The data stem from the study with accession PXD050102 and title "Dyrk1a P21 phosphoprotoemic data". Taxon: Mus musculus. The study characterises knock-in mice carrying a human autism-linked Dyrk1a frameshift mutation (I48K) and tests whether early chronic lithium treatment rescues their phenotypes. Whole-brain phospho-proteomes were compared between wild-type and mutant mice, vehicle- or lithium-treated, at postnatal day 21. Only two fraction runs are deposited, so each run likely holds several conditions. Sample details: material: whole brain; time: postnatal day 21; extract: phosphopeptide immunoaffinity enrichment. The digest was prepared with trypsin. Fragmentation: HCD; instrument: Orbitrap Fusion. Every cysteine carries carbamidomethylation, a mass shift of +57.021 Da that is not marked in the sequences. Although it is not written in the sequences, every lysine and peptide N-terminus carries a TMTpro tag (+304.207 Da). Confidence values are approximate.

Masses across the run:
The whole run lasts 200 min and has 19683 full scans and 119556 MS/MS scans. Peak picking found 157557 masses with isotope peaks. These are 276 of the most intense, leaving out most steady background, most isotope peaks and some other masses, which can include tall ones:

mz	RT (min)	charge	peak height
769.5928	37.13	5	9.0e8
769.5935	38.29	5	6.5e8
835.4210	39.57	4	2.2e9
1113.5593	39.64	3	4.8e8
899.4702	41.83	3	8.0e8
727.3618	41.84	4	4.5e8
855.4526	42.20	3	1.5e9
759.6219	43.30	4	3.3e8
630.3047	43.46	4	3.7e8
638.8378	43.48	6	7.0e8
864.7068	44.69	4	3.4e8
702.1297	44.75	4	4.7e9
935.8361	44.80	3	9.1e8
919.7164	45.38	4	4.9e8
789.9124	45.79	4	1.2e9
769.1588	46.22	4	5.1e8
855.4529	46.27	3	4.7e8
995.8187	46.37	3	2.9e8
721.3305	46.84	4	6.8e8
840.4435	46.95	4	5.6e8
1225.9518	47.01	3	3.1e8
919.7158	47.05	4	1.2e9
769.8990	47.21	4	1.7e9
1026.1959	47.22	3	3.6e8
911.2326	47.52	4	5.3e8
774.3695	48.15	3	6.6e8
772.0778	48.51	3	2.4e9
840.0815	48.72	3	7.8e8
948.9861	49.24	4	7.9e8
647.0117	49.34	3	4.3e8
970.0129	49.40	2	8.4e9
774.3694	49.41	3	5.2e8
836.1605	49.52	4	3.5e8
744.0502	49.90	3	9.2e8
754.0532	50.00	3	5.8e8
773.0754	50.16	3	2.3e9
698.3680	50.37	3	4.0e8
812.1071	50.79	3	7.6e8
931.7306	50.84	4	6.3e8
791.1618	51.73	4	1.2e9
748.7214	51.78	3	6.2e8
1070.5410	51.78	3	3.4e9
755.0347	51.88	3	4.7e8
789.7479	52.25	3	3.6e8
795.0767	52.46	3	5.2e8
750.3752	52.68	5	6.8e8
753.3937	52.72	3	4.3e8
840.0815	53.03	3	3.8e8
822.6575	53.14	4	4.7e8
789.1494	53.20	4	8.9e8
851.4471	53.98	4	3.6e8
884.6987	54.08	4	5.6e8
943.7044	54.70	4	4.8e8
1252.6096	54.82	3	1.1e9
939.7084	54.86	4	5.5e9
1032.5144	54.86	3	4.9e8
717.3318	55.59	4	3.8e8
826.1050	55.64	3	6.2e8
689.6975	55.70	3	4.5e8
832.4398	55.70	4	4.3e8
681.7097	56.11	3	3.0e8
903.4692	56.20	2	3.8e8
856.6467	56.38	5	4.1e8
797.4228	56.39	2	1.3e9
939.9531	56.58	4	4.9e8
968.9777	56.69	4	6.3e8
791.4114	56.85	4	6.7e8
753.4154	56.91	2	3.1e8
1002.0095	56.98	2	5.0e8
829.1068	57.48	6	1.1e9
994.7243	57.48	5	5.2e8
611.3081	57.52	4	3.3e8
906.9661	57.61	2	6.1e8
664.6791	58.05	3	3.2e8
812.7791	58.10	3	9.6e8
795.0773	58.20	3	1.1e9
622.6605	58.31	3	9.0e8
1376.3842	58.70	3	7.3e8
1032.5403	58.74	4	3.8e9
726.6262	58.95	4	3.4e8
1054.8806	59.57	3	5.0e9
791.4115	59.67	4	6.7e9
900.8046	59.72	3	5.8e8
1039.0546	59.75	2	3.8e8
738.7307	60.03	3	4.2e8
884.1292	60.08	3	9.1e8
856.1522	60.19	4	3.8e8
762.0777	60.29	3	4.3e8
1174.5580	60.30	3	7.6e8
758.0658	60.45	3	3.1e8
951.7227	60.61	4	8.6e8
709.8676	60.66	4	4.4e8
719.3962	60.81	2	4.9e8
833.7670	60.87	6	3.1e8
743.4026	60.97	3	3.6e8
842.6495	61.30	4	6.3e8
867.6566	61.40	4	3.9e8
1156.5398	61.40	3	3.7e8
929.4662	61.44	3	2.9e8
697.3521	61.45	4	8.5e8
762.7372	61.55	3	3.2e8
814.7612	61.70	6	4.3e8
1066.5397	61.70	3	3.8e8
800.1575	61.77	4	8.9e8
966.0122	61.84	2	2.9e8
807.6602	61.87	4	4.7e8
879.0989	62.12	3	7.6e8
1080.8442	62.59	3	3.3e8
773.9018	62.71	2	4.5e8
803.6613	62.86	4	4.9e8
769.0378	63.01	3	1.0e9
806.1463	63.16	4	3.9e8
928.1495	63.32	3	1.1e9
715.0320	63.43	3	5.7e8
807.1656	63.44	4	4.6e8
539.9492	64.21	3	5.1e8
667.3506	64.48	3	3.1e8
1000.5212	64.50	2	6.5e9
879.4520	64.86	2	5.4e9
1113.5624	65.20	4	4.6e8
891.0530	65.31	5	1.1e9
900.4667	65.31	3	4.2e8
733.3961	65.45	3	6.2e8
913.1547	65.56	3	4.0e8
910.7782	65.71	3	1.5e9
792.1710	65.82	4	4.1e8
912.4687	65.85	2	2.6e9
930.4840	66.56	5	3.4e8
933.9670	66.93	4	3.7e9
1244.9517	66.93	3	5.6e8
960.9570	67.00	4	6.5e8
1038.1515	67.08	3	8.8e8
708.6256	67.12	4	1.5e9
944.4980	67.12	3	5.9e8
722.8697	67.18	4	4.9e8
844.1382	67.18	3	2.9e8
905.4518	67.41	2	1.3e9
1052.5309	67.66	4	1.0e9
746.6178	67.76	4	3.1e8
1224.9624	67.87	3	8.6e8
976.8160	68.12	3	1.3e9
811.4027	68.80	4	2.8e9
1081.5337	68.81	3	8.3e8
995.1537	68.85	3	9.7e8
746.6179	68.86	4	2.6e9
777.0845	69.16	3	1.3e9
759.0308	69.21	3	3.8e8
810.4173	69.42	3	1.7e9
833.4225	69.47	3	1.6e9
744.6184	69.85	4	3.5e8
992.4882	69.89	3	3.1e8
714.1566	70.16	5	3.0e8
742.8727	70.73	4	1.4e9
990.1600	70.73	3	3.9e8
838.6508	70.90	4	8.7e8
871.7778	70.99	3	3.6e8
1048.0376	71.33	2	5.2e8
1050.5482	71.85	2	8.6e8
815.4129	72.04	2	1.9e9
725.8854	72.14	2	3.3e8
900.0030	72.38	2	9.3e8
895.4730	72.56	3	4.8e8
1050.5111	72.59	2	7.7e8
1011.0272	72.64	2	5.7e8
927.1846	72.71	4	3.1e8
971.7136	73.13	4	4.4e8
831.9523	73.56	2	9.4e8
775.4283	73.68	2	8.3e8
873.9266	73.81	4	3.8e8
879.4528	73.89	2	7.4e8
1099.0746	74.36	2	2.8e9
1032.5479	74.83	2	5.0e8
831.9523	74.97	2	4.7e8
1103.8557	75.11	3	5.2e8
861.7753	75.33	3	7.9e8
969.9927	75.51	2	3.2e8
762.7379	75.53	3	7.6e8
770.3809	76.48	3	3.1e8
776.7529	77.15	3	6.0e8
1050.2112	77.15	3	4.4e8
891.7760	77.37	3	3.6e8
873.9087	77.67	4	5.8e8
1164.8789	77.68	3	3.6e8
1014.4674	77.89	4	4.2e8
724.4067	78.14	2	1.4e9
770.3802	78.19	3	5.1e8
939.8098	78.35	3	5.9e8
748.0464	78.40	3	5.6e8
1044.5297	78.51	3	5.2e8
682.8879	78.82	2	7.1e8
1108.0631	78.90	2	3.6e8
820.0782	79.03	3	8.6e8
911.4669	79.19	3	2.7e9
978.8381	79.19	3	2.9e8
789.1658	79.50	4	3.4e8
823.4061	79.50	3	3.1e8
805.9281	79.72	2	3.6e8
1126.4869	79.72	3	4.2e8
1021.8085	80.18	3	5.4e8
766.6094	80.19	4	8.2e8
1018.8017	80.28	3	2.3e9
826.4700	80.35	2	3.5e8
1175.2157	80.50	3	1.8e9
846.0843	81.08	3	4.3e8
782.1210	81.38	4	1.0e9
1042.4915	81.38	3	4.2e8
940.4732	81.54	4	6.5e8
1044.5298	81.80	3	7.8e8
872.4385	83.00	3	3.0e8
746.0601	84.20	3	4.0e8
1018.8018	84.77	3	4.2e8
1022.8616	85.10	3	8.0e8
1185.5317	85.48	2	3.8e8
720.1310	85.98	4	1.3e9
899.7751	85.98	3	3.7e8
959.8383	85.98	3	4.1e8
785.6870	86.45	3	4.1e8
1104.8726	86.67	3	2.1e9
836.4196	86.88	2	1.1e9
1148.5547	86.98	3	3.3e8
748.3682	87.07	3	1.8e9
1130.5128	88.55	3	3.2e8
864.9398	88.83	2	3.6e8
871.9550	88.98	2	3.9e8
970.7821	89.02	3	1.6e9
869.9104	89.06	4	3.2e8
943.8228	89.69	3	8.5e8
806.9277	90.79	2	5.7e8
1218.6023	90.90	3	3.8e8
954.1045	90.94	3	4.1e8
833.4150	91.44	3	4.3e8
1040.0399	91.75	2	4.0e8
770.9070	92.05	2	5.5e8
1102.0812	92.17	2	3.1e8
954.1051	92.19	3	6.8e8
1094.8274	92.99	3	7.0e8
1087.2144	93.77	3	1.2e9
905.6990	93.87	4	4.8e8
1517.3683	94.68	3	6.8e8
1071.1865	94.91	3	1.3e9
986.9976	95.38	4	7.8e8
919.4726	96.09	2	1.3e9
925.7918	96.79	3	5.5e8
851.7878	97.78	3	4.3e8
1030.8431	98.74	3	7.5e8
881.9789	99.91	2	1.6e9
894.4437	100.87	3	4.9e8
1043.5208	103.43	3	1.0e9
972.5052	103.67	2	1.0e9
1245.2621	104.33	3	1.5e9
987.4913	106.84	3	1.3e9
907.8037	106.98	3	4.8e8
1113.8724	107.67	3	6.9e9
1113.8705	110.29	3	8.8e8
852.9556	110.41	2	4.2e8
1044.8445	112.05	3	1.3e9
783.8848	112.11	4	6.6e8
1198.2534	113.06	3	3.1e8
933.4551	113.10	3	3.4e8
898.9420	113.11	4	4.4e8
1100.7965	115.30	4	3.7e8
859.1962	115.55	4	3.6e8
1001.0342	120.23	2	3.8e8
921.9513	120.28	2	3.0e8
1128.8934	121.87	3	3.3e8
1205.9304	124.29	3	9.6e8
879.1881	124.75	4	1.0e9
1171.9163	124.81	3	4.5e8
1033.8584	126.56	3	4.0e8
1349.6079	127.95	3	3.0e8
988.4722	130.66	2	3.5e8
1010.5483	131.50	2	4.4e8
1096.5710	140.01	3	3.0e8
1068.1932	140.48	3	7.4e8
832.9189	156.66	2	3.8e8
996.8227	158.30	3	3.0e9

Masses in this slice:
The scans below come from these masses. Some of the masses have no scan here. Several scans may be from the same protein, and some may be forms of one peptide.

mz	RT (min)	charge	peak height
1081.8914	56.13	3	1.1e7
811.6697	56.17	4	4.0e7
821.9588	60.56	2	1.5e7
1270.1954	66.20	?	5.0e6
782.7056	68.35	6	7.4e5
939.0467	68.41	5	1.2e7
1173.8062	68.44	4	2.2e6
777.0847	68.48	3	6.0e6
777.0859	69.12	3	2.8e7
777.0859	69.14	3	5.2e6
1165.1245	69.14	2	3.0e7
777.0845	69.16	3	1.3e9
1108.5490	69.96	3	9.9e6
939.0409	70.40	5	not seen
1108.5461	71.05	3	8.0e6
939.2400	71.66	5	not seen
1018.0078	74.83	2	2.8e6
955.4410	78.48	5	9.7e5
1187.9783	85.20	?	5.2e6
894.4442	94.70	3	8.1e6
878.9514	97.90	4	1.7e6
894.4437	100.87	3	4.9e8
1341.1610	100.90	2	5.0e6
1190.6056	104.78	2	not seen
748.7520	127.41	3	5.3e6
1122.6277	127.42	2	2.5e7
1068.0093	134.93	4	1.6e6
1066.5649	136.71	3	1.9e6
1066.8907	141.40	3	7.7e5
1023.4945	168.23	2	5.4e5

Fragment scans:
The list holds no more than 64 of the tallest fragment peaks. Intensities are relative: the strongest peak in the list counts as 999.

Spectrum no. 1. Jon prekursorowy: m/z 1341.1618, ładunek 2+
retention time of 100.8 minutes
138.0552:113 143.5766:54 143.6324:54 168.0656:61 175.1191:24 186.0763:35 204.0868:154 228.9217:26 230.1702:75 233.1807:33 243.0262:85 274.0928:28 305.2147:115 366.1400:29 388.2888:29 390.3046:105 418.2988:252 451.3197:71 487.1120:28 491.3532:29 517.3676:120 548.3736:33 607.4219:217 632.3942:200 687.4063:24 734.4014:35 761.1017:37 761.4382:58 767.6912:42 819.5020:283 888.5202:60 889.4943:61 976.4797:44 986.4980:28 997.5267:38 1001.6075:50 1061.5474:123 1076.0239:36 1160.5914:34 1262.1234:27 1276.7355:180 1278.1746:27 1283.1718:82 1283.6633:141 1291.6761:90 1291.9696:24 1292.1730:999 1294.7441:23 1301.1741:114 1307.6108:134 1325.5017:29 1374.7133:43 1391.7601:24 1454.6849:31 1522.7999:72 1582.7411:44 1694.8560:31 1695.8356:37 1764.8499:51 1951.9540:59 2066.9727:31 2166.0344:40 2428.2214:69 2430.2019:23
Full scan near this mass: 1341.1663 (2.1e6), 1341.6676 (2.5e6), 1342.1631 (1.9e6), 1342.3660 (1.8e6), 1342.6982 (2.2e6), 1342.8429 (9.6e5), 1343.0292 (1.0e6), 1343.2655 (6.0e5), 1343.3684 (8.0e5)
Peptide call: IVDEQGDMDFQIS[Phospho]PDRK - 99%
Peak identities: 451.32 y1; 607.42 y2; 819.50 y4; 986.50 y5; 1374.71 y8; 418.30 b1; 517.37 b2; 632.39 b3; 761.44 b4; 889.49 b5; 1061.55 b7; 1307.61 b9; 1454.68 b10; 1582.74 b11; 1695.84 b12; 888.52 y5-H3PO4; 1001.61 y6-H3PO4; 1276.74 y8-H3PO4; 1391.76 y9-H3PO4; 1522.80 y10-H3PO4; 1694.86 y12-H3PO4; 1951.95 y14-H3PO4; 976.48 y14-H3PO4²⁺; 2066.97 y15-H3PO4; 2166.03 y16-H3PO4; 1764.85 b13-H3PO4; 390.30 a1; 1292.17 parent-H3PO4²⁺; 305.21 whole tag

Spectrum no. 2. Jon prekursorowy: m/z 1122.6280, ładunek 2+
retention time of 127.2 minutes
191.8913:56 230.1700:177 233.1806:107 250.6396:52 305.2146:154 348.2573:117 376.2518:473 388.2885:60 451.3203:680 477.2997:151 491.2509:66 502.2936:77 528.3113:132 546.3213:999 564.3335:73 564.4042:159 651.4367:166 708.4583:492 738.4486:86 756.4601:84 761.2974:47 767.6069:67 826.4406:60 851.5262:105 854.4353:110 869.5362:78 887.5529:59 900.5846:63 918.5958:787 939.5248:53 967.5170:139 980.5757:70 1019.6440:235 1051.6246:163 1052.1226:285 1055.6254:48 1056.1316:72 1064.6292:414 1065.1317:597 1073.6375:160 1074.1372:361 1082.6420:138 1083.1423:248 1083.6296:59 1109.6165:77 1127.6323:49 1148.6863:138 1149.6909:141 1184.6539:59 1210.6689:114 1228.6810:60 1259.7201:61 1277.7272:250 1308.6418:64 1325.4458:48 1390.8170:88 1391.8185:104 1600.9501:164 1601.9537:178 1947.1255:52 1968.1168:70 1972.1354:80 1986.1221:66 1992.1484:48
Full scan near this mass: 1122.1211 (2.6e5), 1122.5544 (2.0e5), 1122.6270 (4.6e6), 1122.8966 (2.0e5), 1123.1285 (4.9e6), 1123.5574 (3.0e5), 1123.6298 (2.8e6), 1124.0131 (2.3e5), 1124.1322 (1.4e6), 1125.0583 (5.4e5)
Peptide call: ATS[Phospho]PLIEETPIGSIK - 99%
Peak identities: 451.32 y1; 564.40 y2; 651.44 y3; 708.46 y4; 918.60 y6; 1019.64 y7; 1148.69 y8; 1277.73 y9; 1390.82 y10; 1600.95 y12; 376.25 b1; 477.30 b2; 854.44 b5; 967.52 b6; 900.58 y6-H2O; 1259.72 y9-H2O; 546.32 b3-H3PO4; 756.46 b5-H3PO4; 869.54 b6-H3PO4; 1127.63 b8-H3PO4; 1228.68 b9-H3PO4; 1308.64 b9-H2O; 348.26 a1; 826.44 a5; 939.52 a6; 1073.64 parent-H3PO4²⁺; 305.21 whole tag; 1074.14 parent-H3PO4²⁺ 13C; 1149.69 y8 13C; 1391.82 y10 13C; 1601.95 y12 13C

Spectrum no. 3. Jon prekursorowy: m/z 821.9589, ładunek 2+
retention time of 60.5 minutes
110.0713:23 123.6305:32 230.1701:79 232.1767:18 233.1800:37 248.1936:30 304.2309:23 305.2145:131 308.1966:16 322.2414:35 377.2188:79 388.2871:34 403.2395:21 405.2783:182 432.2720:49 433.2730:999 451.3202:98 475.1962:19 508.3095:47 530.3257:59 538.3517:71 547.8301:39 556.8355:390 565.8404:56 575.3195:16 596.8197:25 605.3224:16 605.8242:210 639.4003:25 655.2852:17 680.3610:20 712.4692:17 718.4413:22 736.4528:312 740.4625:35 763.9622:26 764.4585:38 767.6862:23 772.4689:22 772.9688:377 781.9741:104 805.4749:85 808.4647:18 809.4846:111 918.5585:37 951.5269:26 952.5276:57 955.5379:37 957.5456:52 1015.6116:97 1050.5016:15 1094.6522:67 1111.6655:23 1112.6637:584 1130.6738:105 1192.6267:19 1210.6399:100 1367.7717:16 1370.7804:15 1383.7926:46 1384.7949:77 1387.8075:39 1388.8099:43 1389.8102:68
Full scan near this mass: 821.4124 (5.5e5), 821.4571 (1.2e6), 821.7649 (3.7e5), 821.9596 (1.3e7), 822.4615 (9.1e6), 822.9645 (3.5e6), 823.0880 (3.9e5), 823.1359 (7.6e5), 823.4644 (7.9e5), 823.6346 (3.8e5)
Peptide call: QPPIS[Phospho]PTSK - 99%
Peak identities: 451.32 y1; 538.35 y2; 639.40 y3; 736.45 y4; 1210.64 y8; 605.82 y8²⁺; 433.27 b1; 530.33 b2; 740.46 b4; 718.44 y4-H2O; 805.47 y5-H3PO4; 403.24 y5-H3PO4²⁺; 918.56 y6-H3PO4; 1015.61 y7-H3PO4; 508.31 y7-H3PO4²⁺; 1112.66 y8-H3PO4; 1192.63 y8-H2O; 556.84 y8-H3PO4²⁺; 596.82 y8-H2O²⁺; 809.48 b5-H3PO4; 405.28 a1; 712.47 a4; 772.97 parent-H3PO4²⁺; 308.20 internal-PPI; 475.20 internal-PPIS[Phospho]; 305.21 whole tag

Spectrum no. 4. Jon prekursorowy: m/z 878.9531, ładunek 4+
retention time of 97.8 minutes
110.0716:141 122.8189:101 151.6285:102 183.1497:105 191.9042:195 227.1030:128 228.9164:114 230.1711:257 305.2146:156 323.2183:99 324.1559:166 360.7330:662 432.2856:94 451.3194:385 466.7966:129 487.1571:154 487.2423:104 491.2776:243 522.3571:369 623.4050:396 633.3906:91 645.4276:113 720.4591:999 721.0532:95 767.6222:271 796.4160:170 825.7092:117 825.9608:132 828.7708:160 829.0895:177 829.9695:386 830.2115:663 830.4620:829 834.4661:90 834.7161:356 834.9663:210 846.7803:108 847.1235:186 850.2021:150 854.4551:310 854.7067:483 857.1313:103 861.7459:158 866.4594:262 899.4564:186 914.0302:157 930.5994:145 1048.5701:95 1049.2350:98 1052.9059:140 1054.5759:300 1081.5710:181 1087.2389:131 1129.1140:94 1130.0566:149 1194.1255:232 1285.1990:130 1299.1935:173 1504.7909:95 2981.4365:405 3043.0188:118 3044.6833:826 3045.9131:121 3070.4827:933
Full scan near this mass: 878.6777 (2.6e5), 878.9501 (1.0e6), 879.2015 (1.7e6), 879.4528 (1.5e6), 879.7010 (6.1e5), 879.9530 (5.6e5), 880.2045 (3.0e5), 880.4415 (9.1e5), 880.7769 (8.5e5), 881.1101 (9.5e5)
Peptide call: KGS[Phospho]SEES[Phospho]VDEDRGLVPEPLPTAK - 70%; alternatively KGS[Phospho]S[Phospho]EESVDEDRGLVPEPLPTAK - 10%; alternatively KGSS[Phospho]EES[Phospho]VDEDRGLVPEPLPTAK - 5%
Peak identities, taking the likeliest candidate: 451.32 y1; 522.36 y2; 623.41 y3; 720.46 y4; 360.73 y4²⁺; 930.60 y6; 1048.57 b4; 432.29 b3-H3PO4²⁺; 1130.06 b15-H3PO4²⁺; 854.46 parent-H3PO4⁴⁺; 324.16 internal-PEP; 305.21 whole tag; 854.71 parent-H3PO4⁴⁺ 13C

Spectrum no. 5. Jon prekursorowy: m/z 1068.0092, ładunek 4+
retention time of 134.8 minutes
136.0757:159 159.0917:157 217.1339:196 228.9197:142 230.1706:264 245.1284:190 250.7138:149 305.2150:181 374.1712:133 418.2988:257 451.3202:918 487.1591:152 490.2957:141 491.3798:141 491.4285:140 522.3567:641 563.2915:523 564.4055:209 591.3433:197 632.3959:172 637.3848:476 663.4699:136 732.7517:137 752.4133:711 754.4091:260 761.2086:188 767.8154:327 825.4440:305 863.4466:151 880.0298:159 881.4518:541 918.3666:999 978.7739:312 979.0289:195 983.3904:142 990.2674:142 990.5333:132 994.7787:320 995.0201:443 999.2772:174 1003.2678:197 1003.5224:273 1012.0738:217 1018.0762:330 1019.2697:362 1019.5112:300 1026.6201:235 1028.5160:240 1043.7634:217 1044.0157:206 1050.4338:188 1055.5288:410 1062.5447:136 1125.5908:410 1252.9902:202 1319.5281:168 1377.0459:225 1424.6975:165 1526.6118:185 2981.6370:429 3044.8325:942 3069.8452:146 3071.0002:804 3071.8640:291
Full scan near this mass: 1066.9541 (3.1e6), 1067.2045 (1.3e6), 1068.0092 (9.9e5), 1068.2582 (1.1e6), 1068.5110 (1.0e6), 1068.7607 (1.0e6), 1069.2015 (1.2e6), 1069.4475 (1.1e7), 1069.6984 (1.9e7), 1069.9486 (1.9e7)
Peptide call: IVDEQGDM[Oxidation]DFQIS[Phospho]PDRKTS[Phospho]T[Phospho]DFSEVIK - 25%; alternatively IVDEQGDM[Oxidation]DFQIS[Phospho]PDRKT[Phospho]S[Phospho]TDFSEVIK - 20%; alternatively IVDEQGDM[Oxidation]DFQIS[Phospho]PDRKT[Phospho]ST[Phospho]DFSEVIK - 10%
Peak identities, taking the likeliest candidate: 451.32 y1; 564.41 y2; 663.47 y3; 1026.62 y6; 418.30 b1; 632.40 b3; 305.22 whole tag

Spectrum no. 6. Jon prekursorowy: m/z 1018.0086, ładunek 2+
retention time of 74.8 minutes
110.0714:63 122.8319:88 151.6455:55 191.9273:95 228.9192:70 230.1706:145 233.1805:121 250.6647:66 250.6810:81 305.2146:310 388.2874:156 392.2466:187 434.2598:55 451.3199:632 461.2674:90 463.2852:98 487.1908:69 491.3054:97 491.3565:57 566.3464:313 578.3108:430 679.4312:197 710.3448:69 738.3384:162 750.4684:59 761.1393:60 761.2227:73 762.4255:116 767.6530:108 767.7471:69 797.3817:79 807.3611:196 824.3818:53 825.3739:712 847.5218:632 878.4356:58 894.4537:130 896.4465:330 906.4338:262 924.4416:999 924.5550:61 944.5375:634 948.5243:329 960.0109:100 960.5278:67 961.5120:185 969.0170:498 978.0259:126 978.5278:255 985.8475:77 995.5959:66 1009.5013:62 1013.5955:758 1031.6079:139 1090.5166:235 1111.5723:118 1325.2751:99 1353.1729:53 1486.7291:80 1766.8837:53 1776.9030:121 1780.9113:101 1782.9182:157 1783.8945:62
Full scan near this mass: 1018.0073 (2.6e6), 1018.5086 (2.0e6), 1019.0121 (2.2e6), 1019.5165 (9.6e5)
Peptide call: SADCSVPS[Phospho]PALDK - 99%
Peak identities: 451.32 y1; 566.35 y2; 679.43 y3; 750.47 y4; 847.52 y5; 1111.57 y7; 392.25 b1; 463.29 b2; 578.31 b3; 738.34 b4; 825.37 b5; 924.44 b6; 1013.60 y7-H3PO4; 807.36 b5-H2O; 906.43 b6-H2O; 1090.52 b8-H3PO4; 1486.73 b12-H3PO4; 710.34 a4; 797.38 a5; 896.45 a6; 969.02 parent-H3PO4²⁺; 1009.50 parent-NH3²⁺; 305.21 whole tag

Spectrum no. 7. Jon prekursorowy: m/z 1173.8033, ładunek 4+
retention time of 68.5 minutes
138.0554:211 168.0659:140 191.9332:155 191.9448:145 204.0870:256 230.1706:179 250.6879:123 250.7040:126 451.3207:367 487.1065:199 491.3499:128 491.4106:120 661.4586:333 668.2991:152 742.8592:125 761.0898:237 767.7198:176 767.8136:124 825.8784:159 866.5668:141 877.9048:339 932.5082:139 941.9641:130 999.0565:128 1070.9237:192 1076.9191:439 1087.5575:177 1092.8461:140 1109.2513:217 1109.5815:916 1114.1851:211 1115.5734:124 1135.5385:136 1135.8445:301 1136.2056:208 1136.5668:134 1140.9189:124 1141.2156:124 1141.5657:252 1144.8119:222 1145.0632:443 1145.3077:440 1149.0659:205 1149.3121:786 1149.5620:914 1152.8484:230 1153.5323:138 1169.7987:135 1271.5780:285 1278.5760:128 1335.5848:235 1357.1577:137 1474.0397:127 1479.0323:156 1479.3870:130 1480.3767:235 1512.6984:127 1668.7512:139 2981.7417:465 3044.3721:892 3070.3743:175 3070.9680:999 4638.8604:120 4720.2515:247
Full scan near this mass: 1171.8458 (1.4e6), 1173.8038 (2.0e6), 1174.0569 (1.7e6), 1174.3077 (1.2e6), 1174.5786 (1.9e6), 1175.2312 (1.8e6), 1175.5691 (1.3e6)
Peptide call: QLSNANIGQSPHTDDHSDTDHEEDRDNQQFLT[Phospho]PIK at M+1 - 20%; alternatively QLSNANIGQS[Phospho]PHTDDHSDTDHEEDRDNQQFLTPIK at M+1 - 20%; alternatively QLSNANIGQSPHTDDHS[Phospho]DTDHEEDRDNQQFLTPIK at M+1 - 15%; alternatively QLSNANIGQSPHTDDHSDT[Phospho]DHEEDRDNQQFLTPIK at M+1 - 5%
Peak identities, taking the likeliest candidate: 451.32 y1; 661.46 y3; 932.51 b6; 941.96 b15²⁺; 1153.53 b19-NH3²⁺; 1149.07 parent-H3PO4⁴⁺; 1149.31 parent-H3PO4⁴⁺ 13C; 1149.56 parent-H3PO4⁴⁺ 13C2

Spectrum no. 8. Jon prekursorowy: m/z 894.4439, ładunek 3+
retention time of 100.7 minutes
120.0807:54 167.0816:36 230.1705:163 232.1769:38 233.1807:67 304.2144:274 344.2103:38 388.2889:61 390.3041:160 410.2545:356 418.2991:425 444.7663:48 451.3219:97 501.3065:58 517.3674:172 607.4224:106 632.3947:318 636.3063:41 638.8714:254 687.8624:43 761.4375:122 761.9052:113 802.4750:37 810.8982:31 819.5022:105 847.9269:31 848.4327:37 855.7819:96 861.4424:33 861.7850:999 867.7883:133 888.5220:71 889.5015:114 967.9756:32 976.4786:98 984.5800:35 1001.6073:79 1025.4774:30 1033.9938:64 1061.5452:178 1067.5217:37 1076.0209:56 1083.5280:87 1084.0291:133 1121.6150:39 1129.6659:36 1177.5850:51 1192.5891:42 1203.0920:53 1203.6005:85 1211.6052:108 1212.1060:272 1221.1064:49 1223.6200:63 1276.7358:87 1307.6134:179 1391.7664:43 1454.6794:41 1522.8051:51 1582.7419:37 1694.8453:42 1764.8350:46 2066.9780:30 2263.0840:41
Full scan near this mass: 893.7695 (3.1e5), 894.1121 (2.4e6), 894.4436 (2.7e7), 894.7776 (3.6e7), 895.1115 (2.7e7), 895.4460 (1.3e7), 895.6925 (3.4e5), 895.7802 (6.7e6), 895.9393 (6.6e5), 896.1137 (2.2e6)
The same neutral mass as scan 1, at another charge and at about the same time. Recurring here: that scan's b5, b7, b9, b10, b11, y1, y2 and y4.
Peptide call: IVDEQGDMDFQIS[Phospho]PDRK - 99%
Peak identities: 451.32 y1; 607.42 y2; 304.21 y2²⁺; 819.50 y4; 410.25 y4²⁺; 687.86 y8²⁺; 810.90 y10²⁺; 1025.48 y14²⁺; 418.30 b1; 517.37 b2; 632.39 b3; 761.44 b4; 889.50 b5; 1061.55 b7; 1192.59 b8; 1307.61 b9; 1454.68 b10; 1582.74 b11; 802.48 y4-NH3; 888.52 y5-H3PO4; 444.77 y5-H3PO4²⁺; 1001.61 y6-H3PO4; 501.31 y6-H3PO4²⁺; 1129.67 y7-H3PO4; 1276.74 y8-H3PO4; 638.87 y8-H3PO4²⁺; 1391.77 y9-H3PO4; 1522.81 y10-H3PO4; 761.91 y10-H3PO4²⁺; 1694.85 y12-H3PO4; 847.93 y12-H3PO4²⁺; 976.48 y14-H3PO4²⁺; 2066.98 y15-H3PO4; 1033.99 y15-H3PO4²⁺; 1083.53 y16-H3PO4²⁺; 1764.84 b13-H3PO4; 390.30 a1; 861.79 parent-H3PO4³⁺; 120.08 imm(F); 848.43 y12-H3PO4²⁺ 13C; 1084.03 y16-H3PO4²⁺ 13C

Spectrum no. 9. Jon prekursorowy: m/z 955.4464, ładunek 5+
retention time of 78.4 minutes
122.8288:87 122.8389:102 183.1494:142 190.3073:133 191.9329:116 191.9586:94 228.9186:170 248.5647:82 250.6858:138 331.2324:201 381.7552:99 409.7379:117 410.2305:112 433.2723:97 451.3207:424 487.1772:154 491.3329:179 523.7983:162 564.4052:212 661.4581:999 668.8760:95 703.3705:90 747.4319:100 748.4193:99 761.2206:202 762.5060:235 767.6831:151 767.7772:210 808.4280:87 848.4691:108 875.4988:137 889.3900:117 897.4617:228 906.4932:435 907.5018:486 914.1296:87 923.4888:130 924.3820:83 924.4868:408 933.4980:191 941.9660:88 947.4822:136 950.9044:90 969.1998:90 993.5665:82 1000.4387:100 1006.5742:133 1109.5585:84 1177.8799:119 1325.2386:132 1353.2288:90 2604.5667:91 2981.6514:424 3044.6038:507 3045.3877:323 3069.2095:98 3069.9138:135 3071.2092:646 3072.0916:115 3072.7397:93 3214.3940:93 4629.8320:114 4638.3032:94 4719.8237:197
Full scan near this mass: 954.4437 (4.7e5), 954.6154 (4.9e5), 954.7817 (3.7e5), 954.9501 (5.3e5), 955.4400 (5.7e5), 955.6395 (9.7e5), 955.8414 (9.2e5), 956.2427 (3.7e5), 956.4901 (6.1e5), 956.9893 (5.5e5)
Peptide call: QLSN[Deamidated]ANIGQSPHTDDHS[Phospho]DT[Phospho]DHEEDRDNQQFLTPIK at M+1 - 20%; alternatively QLSNAN[Deamidated]IGQSPHTDDHS[Phospho]DT[Phospho]DHEEDRDNQQFLTPIK at M+1 - 20%; alternatively QLSNANIGQS[Phospho]PHTDDHS[Phospho]DTDHEEDRDNQQFLTPIK at M+2 - 5%
Peak identities, taking the likeliest candidate: 451.32 y1; 564.41 y2; 661.46 y3; 331.23 y3²⁺; 762.51 y4; 381.76 y4²⁺; 433.27 b1; 748.42 b4; 933.50 b6

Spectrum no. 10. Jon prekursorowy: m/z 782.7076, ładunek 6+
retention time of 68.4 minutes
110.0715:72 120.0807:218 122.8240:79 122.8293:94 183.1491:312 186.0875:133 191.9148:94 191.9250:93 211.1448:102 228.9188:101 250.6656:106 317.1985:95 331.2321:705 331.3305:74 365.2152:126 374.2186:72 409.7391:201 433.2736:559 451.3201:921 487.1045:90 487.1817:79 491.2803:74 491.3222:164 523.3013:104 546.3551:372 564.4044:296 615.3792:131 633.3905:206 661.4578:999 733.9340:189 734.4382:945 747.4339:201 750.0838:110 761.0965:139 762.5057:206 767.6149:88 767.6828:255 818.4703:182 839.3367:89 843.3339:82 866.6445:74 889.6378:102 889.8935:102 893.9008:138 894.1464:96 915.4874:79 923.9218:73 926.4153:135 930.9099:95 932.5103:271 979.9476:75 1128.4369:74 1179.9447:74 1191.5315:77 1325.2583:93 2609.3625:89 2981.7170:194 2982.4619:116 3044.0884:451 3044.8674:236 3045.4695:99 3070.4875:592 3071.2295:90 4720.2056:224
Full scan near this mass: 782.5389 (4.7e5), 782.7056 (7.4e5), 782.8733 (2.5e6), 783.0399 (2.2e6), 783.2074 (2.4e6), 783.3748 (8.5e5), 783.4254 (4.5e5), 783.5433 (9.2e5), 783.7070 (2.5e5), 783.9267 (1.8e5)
Peptide call: QLSNANIGQS[Phospho]PHTDDHSDTDHEEDRDNQQFLTPIK - 75%; alternatively QLSNANIGQSPHTDDHS[Phospho]DTDHEEDRDNQQFLTPIK - 5%
Peak identities, taking the likeliest candidate: 451.32 y1; 564.40 y2; 661.46 y3; 331.23 y3²⁺; 762.51 y4; 433.27 b1; 546.36 b2; 633.39 b3; 747.43 b4; 818.47 b5; 932.51 b6; 615.38 b3-H2O; 915.49 b6-NH3; 183.15 internal-PI-CO; 186.09 internal-NA; 211.14 internal-PI; 110.07 imm(H); 120.08 imm(F)

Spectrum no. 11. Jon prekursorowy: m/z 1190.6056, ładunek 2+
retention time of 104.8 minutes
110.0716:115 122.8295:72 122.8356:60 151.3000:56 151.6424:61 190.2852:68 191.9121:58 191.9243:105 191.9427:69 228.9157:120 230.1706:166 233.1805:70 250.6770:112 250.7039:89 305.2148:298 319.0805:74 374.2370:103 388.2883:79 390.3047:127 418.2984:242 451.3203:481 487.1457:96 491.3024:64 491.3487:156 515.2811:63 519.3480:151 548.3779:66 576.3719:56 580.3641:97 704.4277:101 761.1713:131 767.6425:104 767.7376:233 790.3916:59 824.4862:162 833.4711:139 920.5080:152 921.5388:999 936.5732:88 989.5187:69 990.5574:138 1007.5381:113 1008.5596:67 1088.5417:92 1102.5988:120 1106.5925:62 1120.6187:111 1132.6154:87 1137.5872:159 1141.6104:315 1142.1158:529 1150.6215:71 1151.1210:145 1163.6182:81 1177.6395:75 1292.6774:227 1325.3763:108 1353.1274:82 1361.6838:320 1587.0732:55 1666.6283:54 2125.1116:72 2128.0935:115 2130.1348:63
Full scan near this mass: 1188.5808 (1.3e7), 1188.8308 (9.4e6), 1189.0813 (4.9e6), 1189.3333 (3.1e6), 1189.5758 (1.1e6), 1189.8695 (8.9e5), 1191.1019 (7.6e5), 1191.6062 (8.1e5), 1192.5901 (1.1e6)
Peptide call: LTGQESSLGDS[Phospho]PPFEK - 99%
Peak identities: 451.32 y1; 580.36 y2; 824.49 y4; 921.54 y5; 1088.54 y6; 418.30 b1; 519.35 b2; 576.37 b3; 704.43 b4; 833.47 b5; 920.51 b6; 1007.54 b7; 1120.62 b8; 1177.64 b9; 1292.68 b10; 990.56 y6-H3PO4; 989.52 b7-H2O; 1102.60 b8-H2O; 1361.68 b11-H3PO4; 390.30 a1; 491.35 a2; 548.38 a3; 1141.61 parent-H3PO4²⁺; 305.21 whole tag; 1142.12 parent-H3PO4²⁺ 13C

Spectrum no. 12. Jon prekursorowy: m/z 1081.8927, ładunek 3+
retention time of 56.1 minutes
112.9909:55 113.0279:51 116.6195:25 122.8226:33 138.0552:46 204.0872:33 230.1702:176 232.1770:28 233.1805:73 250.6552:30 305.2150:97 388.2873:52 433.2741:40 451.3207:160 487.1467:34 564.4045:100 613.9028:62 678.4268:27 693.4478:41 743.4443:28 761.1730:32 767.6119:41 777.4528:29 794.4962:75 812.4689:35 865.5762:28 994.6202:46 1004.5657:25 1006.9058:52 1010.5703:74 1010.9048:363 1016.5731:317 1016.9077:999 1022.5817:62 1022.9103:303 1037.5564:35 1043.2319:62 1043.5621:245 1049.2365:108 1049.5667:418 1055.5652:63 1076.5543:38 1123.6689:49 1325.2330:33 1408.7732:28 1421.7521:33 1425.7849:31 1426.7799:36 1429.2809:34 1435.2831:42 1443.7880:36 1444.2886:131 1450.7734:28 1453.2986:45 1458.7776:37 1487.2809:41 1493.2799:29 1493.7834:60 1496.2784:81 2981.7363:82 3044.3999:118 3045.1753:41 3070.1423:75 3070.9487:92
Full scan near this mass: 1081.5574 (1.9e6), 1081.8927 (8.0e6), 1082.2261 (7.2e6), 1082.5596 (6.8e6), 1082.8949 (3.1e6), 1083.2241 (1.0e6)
Peptide call: QKEESSQS[Phospho]S[Phospho]EEKTELK - 85%
Peak identities: 451.32 y1; 564.40 y2; 693.45 y3; 794.50 y4; 613.90 y5²⁺; 678.43 y6²⁺; 433.27 b1; 865.58 b2; 994.62 b3; 1123.67 b4; 1425.78 b7; 1049.24 parent-H3PO4³⁺; 305.22 whole tag; 1426.78 b7 13C

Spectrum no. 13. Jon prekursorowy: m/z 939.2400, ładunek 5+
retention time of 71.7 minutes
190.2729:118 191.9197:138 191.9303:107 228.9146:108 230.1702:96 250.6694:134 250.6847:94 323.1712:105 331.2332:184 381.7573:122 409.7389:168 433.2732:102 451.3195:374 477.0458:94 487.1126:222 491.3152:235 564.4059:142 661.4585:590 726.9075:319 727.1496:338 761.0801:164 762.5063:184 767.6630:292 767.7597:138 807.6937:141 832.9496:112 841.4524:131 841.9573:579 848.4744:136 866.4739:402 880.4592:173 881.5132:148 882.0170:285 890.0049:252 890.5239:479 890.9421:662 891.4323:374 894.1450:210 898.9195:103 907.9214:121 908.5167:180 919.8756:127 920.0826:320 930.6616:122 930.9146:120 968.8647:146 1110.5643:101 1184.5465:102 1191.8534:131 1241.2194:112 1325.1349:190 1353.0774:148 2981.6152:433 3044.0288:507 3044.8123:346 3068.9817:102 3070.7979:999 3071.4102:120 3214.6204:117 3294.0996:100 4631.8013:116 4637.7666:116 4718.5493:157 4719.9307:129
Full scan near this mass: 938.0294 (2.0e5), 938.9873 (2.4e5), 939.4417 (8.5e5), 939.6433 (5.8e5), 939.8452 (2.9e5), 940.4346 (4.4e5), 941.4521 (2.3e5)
Peptide call: QLSNANIGQS[Phospho]PHTDDHSDTDHEEDRDNQQFLTPIK at M+1 - 20%; alternatively QLSNANIGQS[Phospho]PHTDDHSDTDHEEDRDN[Deamidated]QQFLTPIK - 10%; alternatively QLSNAN[Deamidated]IGQS[Phospho]PHTDDHSDTDHEEDRDNQQFLTPIK - 5%
Peak identities, taking the likeliest candidate: 451.32 y1; 564.41 y2; 661.46 y3; 331.23 y3²⁺; 762.51 y4; 381.76 y4²⁺; 433.27 b1

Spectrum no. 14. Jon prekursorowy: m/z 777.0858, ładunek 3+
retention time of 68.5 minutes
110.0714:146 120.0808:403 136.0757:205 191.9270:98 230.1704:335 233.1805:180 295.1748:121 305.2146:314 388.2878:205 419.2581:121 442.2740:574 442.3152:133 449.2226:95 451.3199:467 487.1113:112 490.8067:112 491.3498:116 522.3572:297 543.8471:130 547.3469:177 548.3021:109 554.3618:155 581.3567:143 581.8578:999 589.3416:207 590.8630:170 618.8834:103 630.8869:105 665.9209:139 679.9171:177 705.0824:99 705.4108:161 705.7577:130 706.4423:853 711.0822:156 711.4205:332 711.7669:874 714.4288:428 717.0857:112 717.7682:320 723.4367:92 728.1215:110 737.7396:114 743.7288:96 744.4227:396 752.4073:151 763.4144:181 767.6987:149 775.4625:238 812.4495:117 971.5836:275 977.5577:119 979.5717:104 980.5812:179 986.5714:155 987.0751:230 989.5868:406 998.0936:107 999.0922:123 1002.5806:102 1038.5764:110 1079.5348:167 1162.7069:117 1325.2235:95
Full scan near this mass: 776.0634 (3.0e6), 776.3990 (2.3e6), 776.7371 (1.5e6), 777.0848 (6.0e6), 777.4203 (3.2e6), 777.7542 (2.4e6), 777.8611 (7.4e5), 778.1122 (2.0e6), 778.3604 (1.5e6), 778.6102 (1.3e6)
Peptide call: NEKLS[Phospho]PVS[Phospho]PSAK - 99%
Peak identities: 451.32 y1; 522.36 y2; 706.44 y4; 419.26 b1; 548.30 b2; 490.81 b3²⁺; 547.35 b4²⁺; 775.46 y5-H3PO4; 971.58 y7-H3PO4; 1162.71 b5-H3PO4; 581.86 b5-H3PO4²⁺; 679.92 b7-H3PO4²⁺; 763.41 b8-H3PO4²⁺; 744.42 parent-H3PO4³⁺; 305.21 whole tag

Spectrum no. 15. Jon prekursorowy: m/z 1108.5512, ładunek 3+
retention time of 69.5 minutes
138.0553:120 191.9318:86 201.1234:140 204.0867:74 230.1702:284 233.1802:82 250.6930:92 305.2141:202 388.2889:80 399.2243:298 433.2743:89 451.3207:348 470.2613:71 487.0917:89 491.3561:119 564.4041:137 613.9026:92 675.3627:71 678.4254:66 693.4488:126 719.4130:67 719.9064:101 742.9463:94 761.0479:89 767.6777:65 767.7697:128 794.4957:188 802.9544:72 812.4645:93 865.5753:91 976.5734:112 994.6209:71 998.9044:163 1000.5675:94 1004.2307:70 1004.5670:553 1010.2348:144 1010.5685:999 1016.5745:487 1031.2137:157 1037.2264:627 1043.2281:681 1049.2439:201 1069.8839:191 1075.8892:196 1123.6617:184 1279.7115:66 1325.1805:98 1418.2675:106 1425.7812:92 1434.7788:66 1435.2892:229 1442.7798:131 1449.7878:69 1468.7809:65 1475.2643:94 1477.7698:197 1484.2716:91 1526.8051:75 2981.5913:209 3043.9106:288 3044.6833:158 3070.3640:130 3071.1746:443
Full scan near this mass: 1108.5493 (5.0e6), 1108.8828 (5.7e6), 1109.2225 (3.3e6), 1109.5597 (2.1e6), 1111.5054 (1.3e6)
Peptide call: QKEESS[Phospho]QS[Phospho]S[Phospho]EEKTELK - 45%; alternatively QKEES[Phospho]SQS[Phospho]S[Phospho]EEKTELK - 40%; alternatively QKEES[Phospho]S[Phospho]QSS[Phospho]EEKTELK - 5%; alternatively QKEES[Phospho]S[Phospho]QS[Phospho]SEEKTELK - 5%
Peak identities, taking the likeliest candidate: 451.32 y1; 564.40 y2; 693.45 y3; 794.50 y4; 613.90 y5²⁺; 678.43 y6²⁺; 742.95 y7²⁺; 433.27 b1; 865.58 b2; 994.62 b3; 1123.66 b4; 1279.71 b6-H3PO4; 1075.89 parent-H3PO4³⁺; 305.21 whole tag

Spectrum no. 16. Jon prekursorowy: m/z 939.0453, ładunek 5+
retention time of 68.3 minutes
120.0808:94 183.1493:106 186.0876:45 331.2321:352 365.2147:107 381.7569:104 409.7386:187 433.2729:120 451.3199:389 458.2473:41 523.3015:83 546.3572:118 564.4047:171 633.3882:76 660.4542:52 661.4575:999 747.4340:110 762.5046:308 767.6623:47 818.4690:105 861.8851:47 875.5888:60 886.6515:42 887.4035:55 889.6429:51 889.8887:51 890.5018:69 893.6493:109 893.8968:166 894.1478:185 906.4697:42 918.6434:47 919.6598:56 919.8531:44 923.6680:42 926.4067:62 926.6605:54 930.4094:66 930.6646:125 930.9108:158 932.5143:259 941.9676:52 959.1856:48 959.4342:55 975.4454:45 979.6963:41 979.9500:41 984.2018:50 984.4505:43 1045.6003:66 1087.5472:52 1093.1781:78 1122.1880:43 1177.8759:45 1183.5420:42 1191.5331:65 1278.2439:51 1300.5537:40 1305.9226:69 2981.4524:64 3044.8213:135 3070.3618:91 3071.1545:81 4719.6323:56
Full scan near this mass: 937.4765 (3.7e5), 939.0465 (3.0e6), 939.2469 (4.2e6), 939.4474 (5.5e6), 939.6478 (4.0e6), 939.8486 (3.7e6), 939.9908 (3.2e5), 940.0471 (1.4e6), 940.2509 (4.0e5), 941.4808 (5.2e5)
Peptide call: QLSNANIGQS[Phospho]PHTDDHSDTDHEEDRDNQQFLTPIK - 40%; alternatively QLSNANIGQSPHTDDHS[Phospho]DTDHEEDRDNQQFLTPIK - 35%; alternatively QLSNANIGQSPHTDDHSDT[Phospho]DHEEDRDNQQFLTPIK - 15%
Peak identities, taking the likeliest candidate: 451.32 y1; 564.40 y2; 661.46 y3; 331.23 y3²⁺; 762.50 y4; 381.76 y4²⁺; 875.59 y5; 433.27 b1; 546.36 b2; 633.39 b3; 747.43 b4; 818.47 b5; 932.51 b6; 1045.60 b7; 186.09 internal-NA; 120.08 imm(F)

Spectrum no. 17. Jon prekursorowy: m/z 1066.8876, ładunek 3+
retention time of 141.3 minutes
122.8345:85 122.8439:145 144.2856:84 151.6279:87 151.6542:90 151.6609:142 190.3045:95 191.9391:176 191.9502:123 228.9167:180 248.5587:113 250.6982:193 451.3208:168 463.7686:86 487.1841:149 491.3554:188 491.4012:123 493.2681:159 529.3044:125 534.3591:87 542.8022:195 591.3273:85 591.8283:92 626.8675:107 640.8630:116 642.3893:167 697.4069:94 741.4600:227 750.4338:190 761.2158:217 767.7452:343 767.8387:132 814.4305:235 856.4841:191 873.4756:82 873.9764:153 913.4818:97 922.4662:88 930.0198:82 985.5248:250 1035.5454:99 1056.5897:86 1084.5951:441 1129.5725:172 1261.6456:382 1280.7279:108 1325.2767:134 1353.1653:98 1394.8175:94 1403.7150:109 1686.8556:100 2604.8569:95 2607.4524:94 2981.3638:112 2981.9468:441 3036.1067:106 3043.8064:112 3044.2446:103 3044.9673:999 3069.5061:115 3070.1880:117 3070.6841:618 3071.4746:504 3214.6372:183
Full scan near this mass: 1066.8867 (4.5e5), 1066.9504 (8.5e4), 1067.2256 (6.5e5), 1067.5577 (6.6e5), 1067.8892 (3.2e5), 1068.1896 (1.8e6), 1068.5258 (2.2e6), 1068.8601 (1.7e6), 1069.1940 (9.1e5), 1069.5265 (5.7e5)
Peptide call: SHLVN[Deamidated]EVPVLAS[Phospho]PDLLSEVSEM[Oxidation]K - 70%
Peak identities: 451.32 y1; 814.43 y4; 1129.57 y7; 529.30 b2; 642.39 b3; 741.46 b4; 856.48 b5; 985.52 b6; 493.27 b6²⁺; 1084.60 b7; 542.80 b7²⁺; 591.33 b8²⁺; 1280.73 b9; 640.86 b9²⁺; 697.41 b10²⁺; 922.47 b14²⁺; 1035.55 b16²⁺; 534.36 y2-CH4SO; 750.43 y4-CH4SO; 873.48 b14-H3PO4²⁺; 930.02 b15-H3PO4²⁺; 591.83 b8²⁺ 13C; 873.98 b14-H3PO4²⁺ 13C

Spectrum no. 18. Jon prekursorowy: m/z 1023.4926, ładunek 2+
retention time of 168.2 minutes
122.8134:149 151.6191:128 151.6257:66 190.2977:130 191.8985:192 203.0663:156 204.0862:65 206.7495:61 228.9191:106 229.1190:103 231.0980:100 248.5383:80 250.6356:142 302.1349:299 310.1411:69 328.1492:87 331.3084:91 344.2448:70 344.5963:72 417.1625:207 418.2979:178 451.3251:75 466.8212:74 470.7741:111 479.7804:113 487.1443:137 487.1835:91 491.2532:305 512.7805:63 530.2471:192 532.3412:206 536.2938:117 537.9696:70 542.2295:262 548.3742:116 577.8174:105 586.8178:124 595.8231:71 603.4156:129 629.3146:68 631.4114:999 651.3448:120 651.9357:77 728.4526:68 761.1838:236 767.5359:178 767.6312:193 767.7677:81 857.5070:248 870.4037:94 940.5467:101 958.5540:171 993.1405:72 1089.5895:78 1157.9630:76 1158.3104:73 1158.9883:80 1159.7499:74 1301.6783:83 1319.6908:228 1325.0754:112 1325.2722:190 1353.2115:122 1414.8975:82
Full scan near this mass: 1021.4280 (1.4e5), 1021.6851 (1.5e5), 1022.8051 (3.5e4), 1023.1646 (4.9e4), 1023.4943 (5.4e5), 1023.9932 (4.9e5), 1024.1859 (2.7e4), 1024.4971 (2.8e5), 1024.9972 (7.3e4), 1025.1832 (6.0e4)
Peptide call: LNVPETMTEVLDVS[Phospho]D - 99%
Peak identities: 418.30 b1; 532.34 b2; 631.41 b3; 857.51 b5; 958.55 b6; 1089.59 b7; 1319.69 b9; 203.07 y2-H3PO4; 302.13 y3-H3PO4; 417.16 y4-H3PO4; 530.25 y5-H3PO4; 629.31 y6-H3PO4; 940.55 b6-H2O; 1301.68 b9-H2O; 603.42 a3; 310.14 internal-PET-H2O; 328.15 internal-PET

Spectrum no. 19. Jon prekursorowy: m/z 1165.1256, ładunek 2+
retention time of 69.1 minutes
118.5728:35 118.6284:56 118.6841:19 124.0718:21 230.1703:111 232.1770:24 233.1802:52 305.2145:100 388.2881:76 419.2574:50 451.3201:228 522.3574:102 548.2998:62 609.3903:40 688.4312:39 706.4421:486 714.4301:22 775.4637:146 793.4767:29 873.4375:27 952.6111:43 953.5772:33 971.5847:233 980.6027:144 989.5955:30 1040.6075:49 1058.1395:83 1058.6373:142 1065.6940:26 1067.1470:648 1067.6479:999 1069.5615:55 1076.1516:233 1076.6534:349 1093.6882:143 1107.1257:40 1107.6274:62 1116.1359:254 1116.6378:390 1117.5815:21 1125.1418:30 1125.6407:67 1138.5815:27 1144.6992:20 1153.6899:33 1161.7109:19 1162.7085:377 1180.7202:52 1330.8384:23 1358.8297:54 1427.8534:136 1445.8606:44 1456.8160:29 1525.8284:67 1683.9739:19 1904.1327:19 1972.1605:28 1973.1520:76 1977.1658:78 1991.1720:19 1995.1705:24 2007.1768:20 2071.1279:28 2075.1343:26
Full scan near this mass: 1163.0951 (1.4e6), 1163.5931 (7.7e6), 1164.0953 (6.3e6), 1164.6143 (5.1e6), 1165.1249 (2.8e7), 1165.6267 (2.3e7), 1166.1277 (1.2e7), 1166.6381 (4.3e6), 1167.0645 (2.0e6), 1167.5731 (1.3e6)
Same neutral mass as scan 14, in a different charge state. The peaks in common include scan 14's b1, b2, y1, y2 and y4.
Peptide call: NEKLS[Phospho]PVS[Phospho]PSAK - 99%
Peak identities: 451.32 y1; 522.36 y2; 609.39 y3; 706.44 y4; 873.44 y5; 1069.56 y7; 419.26 b1; 548.30 b2; 980.60 b3; 1093.69 b4; 1456.82 b7; 688.43 y4-H2O; 775.46 y5-H3PO4; 971.58 y7-H3PO4; 1138.58 y8-H3PO4; 1683.97 y10-H3PO4; 1076.65 b4-NH3; 1162.71 b5-H3PO4; 1358.83 b7-H3PO4; 1525.83 b8-H3PO4; 952.61 a3; 1065.69 a4; 1116.14 parent-H3PO4²⁺; 305.21 whole tag; 1116.64 parent-H3PO4²⁺ 13C

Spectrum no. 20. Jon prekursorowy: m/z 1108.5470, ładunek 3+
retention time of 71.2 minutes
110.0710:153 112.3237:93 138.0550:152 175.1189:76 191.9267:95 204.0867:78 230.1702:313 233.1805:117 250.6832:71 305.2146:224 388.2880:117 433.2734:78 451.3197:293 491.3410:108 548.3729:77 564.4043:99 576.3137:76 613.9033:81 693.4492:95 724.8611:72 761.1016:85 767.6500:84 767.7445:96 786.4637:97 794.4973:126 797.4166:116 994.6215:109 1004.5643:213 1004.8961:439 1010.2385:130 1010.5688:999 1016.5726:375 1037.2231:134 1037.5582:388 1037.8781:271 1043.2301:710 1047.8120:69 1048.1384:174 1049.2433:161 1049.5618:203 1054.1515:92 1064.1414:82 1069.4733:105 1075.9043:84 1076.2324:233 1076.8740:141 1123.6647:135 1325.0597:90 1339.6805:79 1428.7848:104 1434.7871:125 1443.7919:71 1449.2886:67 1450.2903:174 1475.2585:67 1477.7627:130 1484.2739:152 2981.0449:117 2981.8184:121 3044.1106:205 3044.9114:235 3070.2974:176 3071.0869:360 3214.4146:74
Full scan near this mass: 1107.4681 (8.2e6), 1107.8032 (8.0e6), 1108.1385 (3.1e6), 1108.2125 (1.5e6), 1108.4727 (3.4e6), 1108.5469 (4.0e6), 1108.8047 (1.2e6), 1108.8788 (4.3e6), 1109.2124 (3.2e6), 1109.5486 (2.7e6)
Compared with scan 12, the neutral mass is about 79.96 Da heavier. Shared peaks include that scan's b1, b3, b4, y1, y2, y3, y4 and y5²⁺.
Peptide call: QKEES[Phospho]S[Phospho]QS[Phospho]SEEKTELK - 70%; alternatively QKEES[Phospho]SQS[Phospho]S[Phospho]EEKTELK - 5%; alternatively QKEES[Phospho]S[Phospho]QSS[Phospho]EEKTELK - 5%; alternatively QKEESS[Phospho]QS[Phospho]S[Phospho]EEKTELK - 5%
Peak identities, taking the likeliest candidate: 451.32 y1; 564.40 y2; 693.45 y3; 794.50 y4; 613.90 y5²⁺; 786.46 y8²⁺; 433.27 b1; 994.62 b3; 1123.66 b4; 305.21 whole tag

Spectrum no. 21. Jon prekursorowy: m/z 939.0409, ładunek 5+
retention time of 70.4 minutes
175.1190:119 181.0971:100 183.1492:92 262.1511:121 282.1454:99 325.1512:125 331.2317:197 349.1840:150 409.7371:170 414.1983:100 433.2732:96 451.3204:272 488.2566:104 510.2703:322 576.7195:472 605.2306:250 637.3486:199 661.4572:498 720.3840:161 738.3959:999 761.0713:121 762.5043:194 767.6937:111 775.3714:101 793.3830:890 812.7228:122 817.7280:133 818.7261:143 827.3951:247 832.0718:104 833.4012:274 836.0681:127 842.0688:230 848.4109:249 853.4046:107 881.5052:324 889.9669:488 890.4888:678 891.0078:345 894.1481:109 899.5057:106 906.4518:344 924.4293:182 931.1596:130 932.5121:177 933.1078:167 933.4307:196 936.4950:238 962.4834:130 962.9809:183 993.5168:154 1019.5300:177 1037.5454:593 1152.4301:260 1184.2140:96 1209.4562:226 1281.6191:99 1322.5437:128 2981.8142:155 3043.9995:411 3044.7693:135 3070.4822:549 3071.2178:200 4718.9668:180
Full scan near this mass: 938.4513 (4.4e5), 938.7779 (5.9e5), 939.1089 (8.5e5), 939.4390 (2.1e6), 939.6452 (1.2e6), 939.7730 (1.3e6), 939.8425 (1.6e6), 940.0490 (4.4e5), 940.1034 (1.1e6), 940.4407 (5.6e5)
Peptide call: QLSNANIGQS[Phospho]PHTDDHSDTDHEEDRDNQQFLTPIK - 50%
Peak identities: 451.32 y1; 661.46 y3; 331.23 y3²⁺; 762.50 y4; 433.27 b1; 932.51 b6; 924.43 b14²⁺

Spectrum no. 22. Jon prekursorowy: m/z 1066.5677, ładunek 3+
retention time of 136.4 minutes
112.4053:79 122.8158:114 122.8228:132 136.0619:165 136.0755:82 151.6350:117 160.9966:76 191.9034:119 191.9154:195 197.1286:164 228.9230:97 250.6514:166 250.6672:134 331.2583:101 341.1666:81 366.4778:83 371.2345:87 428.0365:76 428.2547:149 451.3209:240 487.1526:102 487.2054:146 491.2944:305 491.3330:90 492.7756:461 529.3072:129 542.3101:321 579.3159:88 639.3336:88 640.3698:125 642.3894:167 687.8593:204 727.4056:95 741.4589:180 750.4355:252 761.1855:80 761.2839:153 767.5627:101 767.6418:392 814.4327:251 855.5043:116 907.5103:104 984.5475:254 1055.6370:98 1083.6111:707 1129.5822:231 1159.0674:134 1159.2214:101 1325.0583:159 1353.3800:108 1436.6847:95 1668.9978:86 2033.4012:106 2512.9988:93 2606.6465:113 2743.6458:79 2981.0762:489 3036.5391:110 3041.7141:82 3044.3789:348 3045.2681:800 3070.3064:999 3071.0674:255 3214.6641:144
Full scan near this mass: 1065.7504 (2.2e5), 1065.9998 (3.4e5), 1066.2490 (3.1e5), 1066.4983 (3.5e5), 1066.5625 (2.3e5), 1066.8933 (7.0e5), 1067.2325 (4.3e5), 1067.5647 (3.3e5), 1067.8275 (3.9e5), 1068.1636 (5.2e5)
Peptide call: SHLVNEVPVLAS[Phospho]PDLLSEVSEM[Oxidation]K - 98%
Peak identities: 451.32 y1; 727.41 y3; 814.43 y4; 1129.58 y7; 529.31 b2; 642.39 b3; 741.46 b4; 371.23 b4²⁺; 855.50 b5; 428.25 b5²⁺; 984.55 b6; 492.78 b6²⁺; 1083.61 b7; 542.31 b7²⁺; 640.37 b9²⁺; 750.44 y4-CH4SO

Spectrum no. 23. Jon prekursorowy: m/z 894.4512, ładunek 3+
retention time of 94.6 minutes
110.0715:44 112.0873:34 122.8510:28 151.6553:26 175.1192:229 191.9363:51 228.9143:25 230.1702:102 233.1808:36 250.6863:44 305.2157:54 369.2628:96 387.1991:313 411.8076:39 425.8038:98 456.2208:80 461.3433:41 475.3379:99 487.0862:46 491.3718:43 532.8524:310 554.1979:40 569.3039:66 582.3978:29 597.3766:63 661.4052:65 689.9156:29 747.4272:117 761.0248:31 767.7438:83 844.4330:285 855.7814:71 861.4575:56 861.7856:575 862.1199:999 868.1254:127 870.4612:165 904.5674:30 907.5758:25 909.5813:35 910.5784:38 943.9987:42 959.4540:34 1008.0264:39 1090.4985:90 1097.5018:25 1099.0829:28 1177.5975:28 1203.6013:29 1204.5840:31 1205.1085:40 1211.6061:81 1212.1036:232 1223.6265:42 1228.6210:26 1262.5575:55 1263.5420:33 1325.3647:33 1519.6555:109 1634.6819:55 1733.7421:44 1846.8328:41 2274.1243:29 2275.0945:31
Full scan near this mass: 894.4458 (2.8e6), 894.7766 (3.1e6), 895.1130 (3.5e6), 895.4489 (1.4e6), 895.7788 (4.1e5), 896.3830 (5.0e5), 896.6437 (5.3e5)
Peptide call: KIVDEQGDMDFQIS[Phospho]PDR - 99%
Peak identities: 175.12 y1; 387.20 y3; 554.20 y4; 369.26 b1²⁺; 425.80 b2²⁺; 475.34 b3²⁺; 532.85 b4²⁺; 597.38 b5²⁺; 661.41 b6²⁺; 689.92 b7²⁺; 747.43 b8²⁺; 870.46 b10²⁺; 944.00 b11²⁺; 1008.03 b12²⁺; 456.22 y4-H3PO4; 569.30 y5-H3PO4; 844.43 y7-H3PO4; 959.45 y8-H3PO4; 1090.50 y9-H3PO4; 1262.56 y11-H3PO4; 1519.66 y13-H3PO4; 1634.68 y14-H3PO4; 1733.74 y15-H3PO4; 1846.83 y16-H3PO4; 861.46 b10-H2O²⁺; 1099.08 b14-H3PO4²⁺; 1205.11 b16-H3PO4²⁺; 861.79 parent-H3PO4³⁺; 112.09 imm(R-NH3); 305.22 whole tag; 862.12 parent-H3PO4³⁺ 13C

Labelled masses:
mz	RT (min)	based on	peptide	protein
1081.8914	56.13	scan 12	QKEESSQS[Phospho]S[Phospho]EEKTELK	Ank2
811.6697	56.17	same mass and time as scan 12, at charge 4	QKEESSQS[Phospho]S[Phospho]EEKTELK	Ank2
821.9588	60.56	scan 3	QPPIS[Phospho]PTSK	Ank2
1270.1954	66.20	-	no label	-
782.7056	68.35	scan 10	QLSNANIGQS[Phospho]PHTDDHSDTDHEEDRDNQQFLTPIK (uncertain)	Parg, if the peptide is right
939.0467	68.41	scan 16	QLSNANIGQS[Phospho]PHTDDHSDTDHEEDRDNQQFLTPIK (site uncertain)	Parg
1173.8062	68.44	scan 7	QLSNANIGQSPHTDDHSDTDHEEDRDNQQFLT[Phospho]PIK at M+1 (only a guess)	Parg, if the peptide is right
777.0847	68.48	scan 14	NEKLS[Phospho]PVS[Phospho]PSAK	Ank2
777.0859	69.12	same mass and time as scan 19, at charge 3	NEKLS[Phospho]PVS[Phospho]PSAK	Ank2
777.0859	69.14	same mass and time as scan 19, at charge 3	NEKLS[Phospho]PVS[Phospho]PSAK	Ank2
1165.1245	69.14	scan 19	NEKLS[Phospho]PVS[Phospho]PSAK	Ank2
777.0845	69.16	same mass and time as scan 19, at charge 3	NEKLS[Phospho]PVS[Phospho]PSAK	Ank2
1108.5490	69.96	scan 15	QKEESS[Phospho]QS[Phospho]S[Phospho]EEKTELK (site uncertain)	Ank2
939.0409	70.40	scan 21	QLSNANIGQS[Phospho]PHTDDHSDTDHEEDRDNQQFLTPIK (uncertain)	Parg, if the peptide is right
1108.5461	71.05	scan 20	QKEES[Phospho]S[Phospho]QS[Phospho]SEEKTELK (site uncertain)	Ank2
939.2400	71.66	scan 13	QLSNANIGQS[Phospho]PHTDDHSDTDHEEDRDNQQFLTPIK at M+1 (only a guess)	Parg, if the peptide is right
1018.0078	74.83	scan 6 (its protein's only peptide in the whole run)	SADCSVPS[Phospho]PALDK	Cbfa2t2 (rests on one peptide)
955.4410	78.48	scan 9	QLSN[Deamidated]ANIGQSPHTDDHS[Phospho]DT[Phospho]DHEEDRDNQQFLTPIK at M+1 (only a guess)	Parg, if the peptide is right
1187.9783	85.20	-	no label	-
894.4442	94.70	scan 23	KIVDEQGDMDFQIS[Phospho]PDR	Ank2
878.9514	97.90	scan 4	KGS[Phospho]SEES[Phospho]VDEDRGLVPEPLPTAK (site uncertain)	Ank2
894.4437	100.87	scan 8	IVDEQGDMDFQIS[Phospho]PDRK	Ank2
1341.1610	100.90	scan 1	IVDEQGDMDFQIS[Phospho]PDRK	Ank2
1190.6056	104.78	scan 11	LTGQESSLGDS[Phospho]PPFEK	Parg
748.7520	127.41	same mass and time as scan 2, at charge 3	ATS[Phospho]PLIEETPIGSIK	Ank2
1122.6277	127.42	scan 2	ATS[Phospho]PLIEETPIGSIK	Ank2
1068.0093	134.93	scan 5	IVDEQGDM[Oxidation]DFQIS[Phospho]PDRKTS[Phospho]T[Phospho]DFSEVIK (only a guess)	Ank2, if the peptide is right
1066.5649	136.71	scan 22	SHLVNEVPVLAS[Phospho]PDLLSEVSEM[Oxidation]K	Ank2
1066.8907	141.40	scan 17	SHLVN[Deamidated]EVPVLAS[Phospho]PDLLSEVSEM[Oxidation]K (uncertain)	Ank2, if the peptide is right
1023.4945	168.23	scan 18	LNVPETMTEVLDVS[Phospho]D	Ank2

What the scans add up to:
- Scans 1, 2, 3, 4, 8, 12, 14, 15, 18, 19, 20, 22 and 23: 9 peptides of Ankyrin-2 (Ank2, Q8C8R3). These scans cover residues 833-847, 1456-1478, 1681-1734, 1812-1823, 1932-1940 and 2077-2094 of its 3898 residues. Scans 5 and 17 may belong here too.
- Scans 11 and 16: 2 peptides of Poly(ADP-ribose) glycohydrolase (Parg, O88622). These scans cover residues 179-213 and 276-291 of its 969 residues. Scans 7, 9, 10, 13 and 21 may belong here too.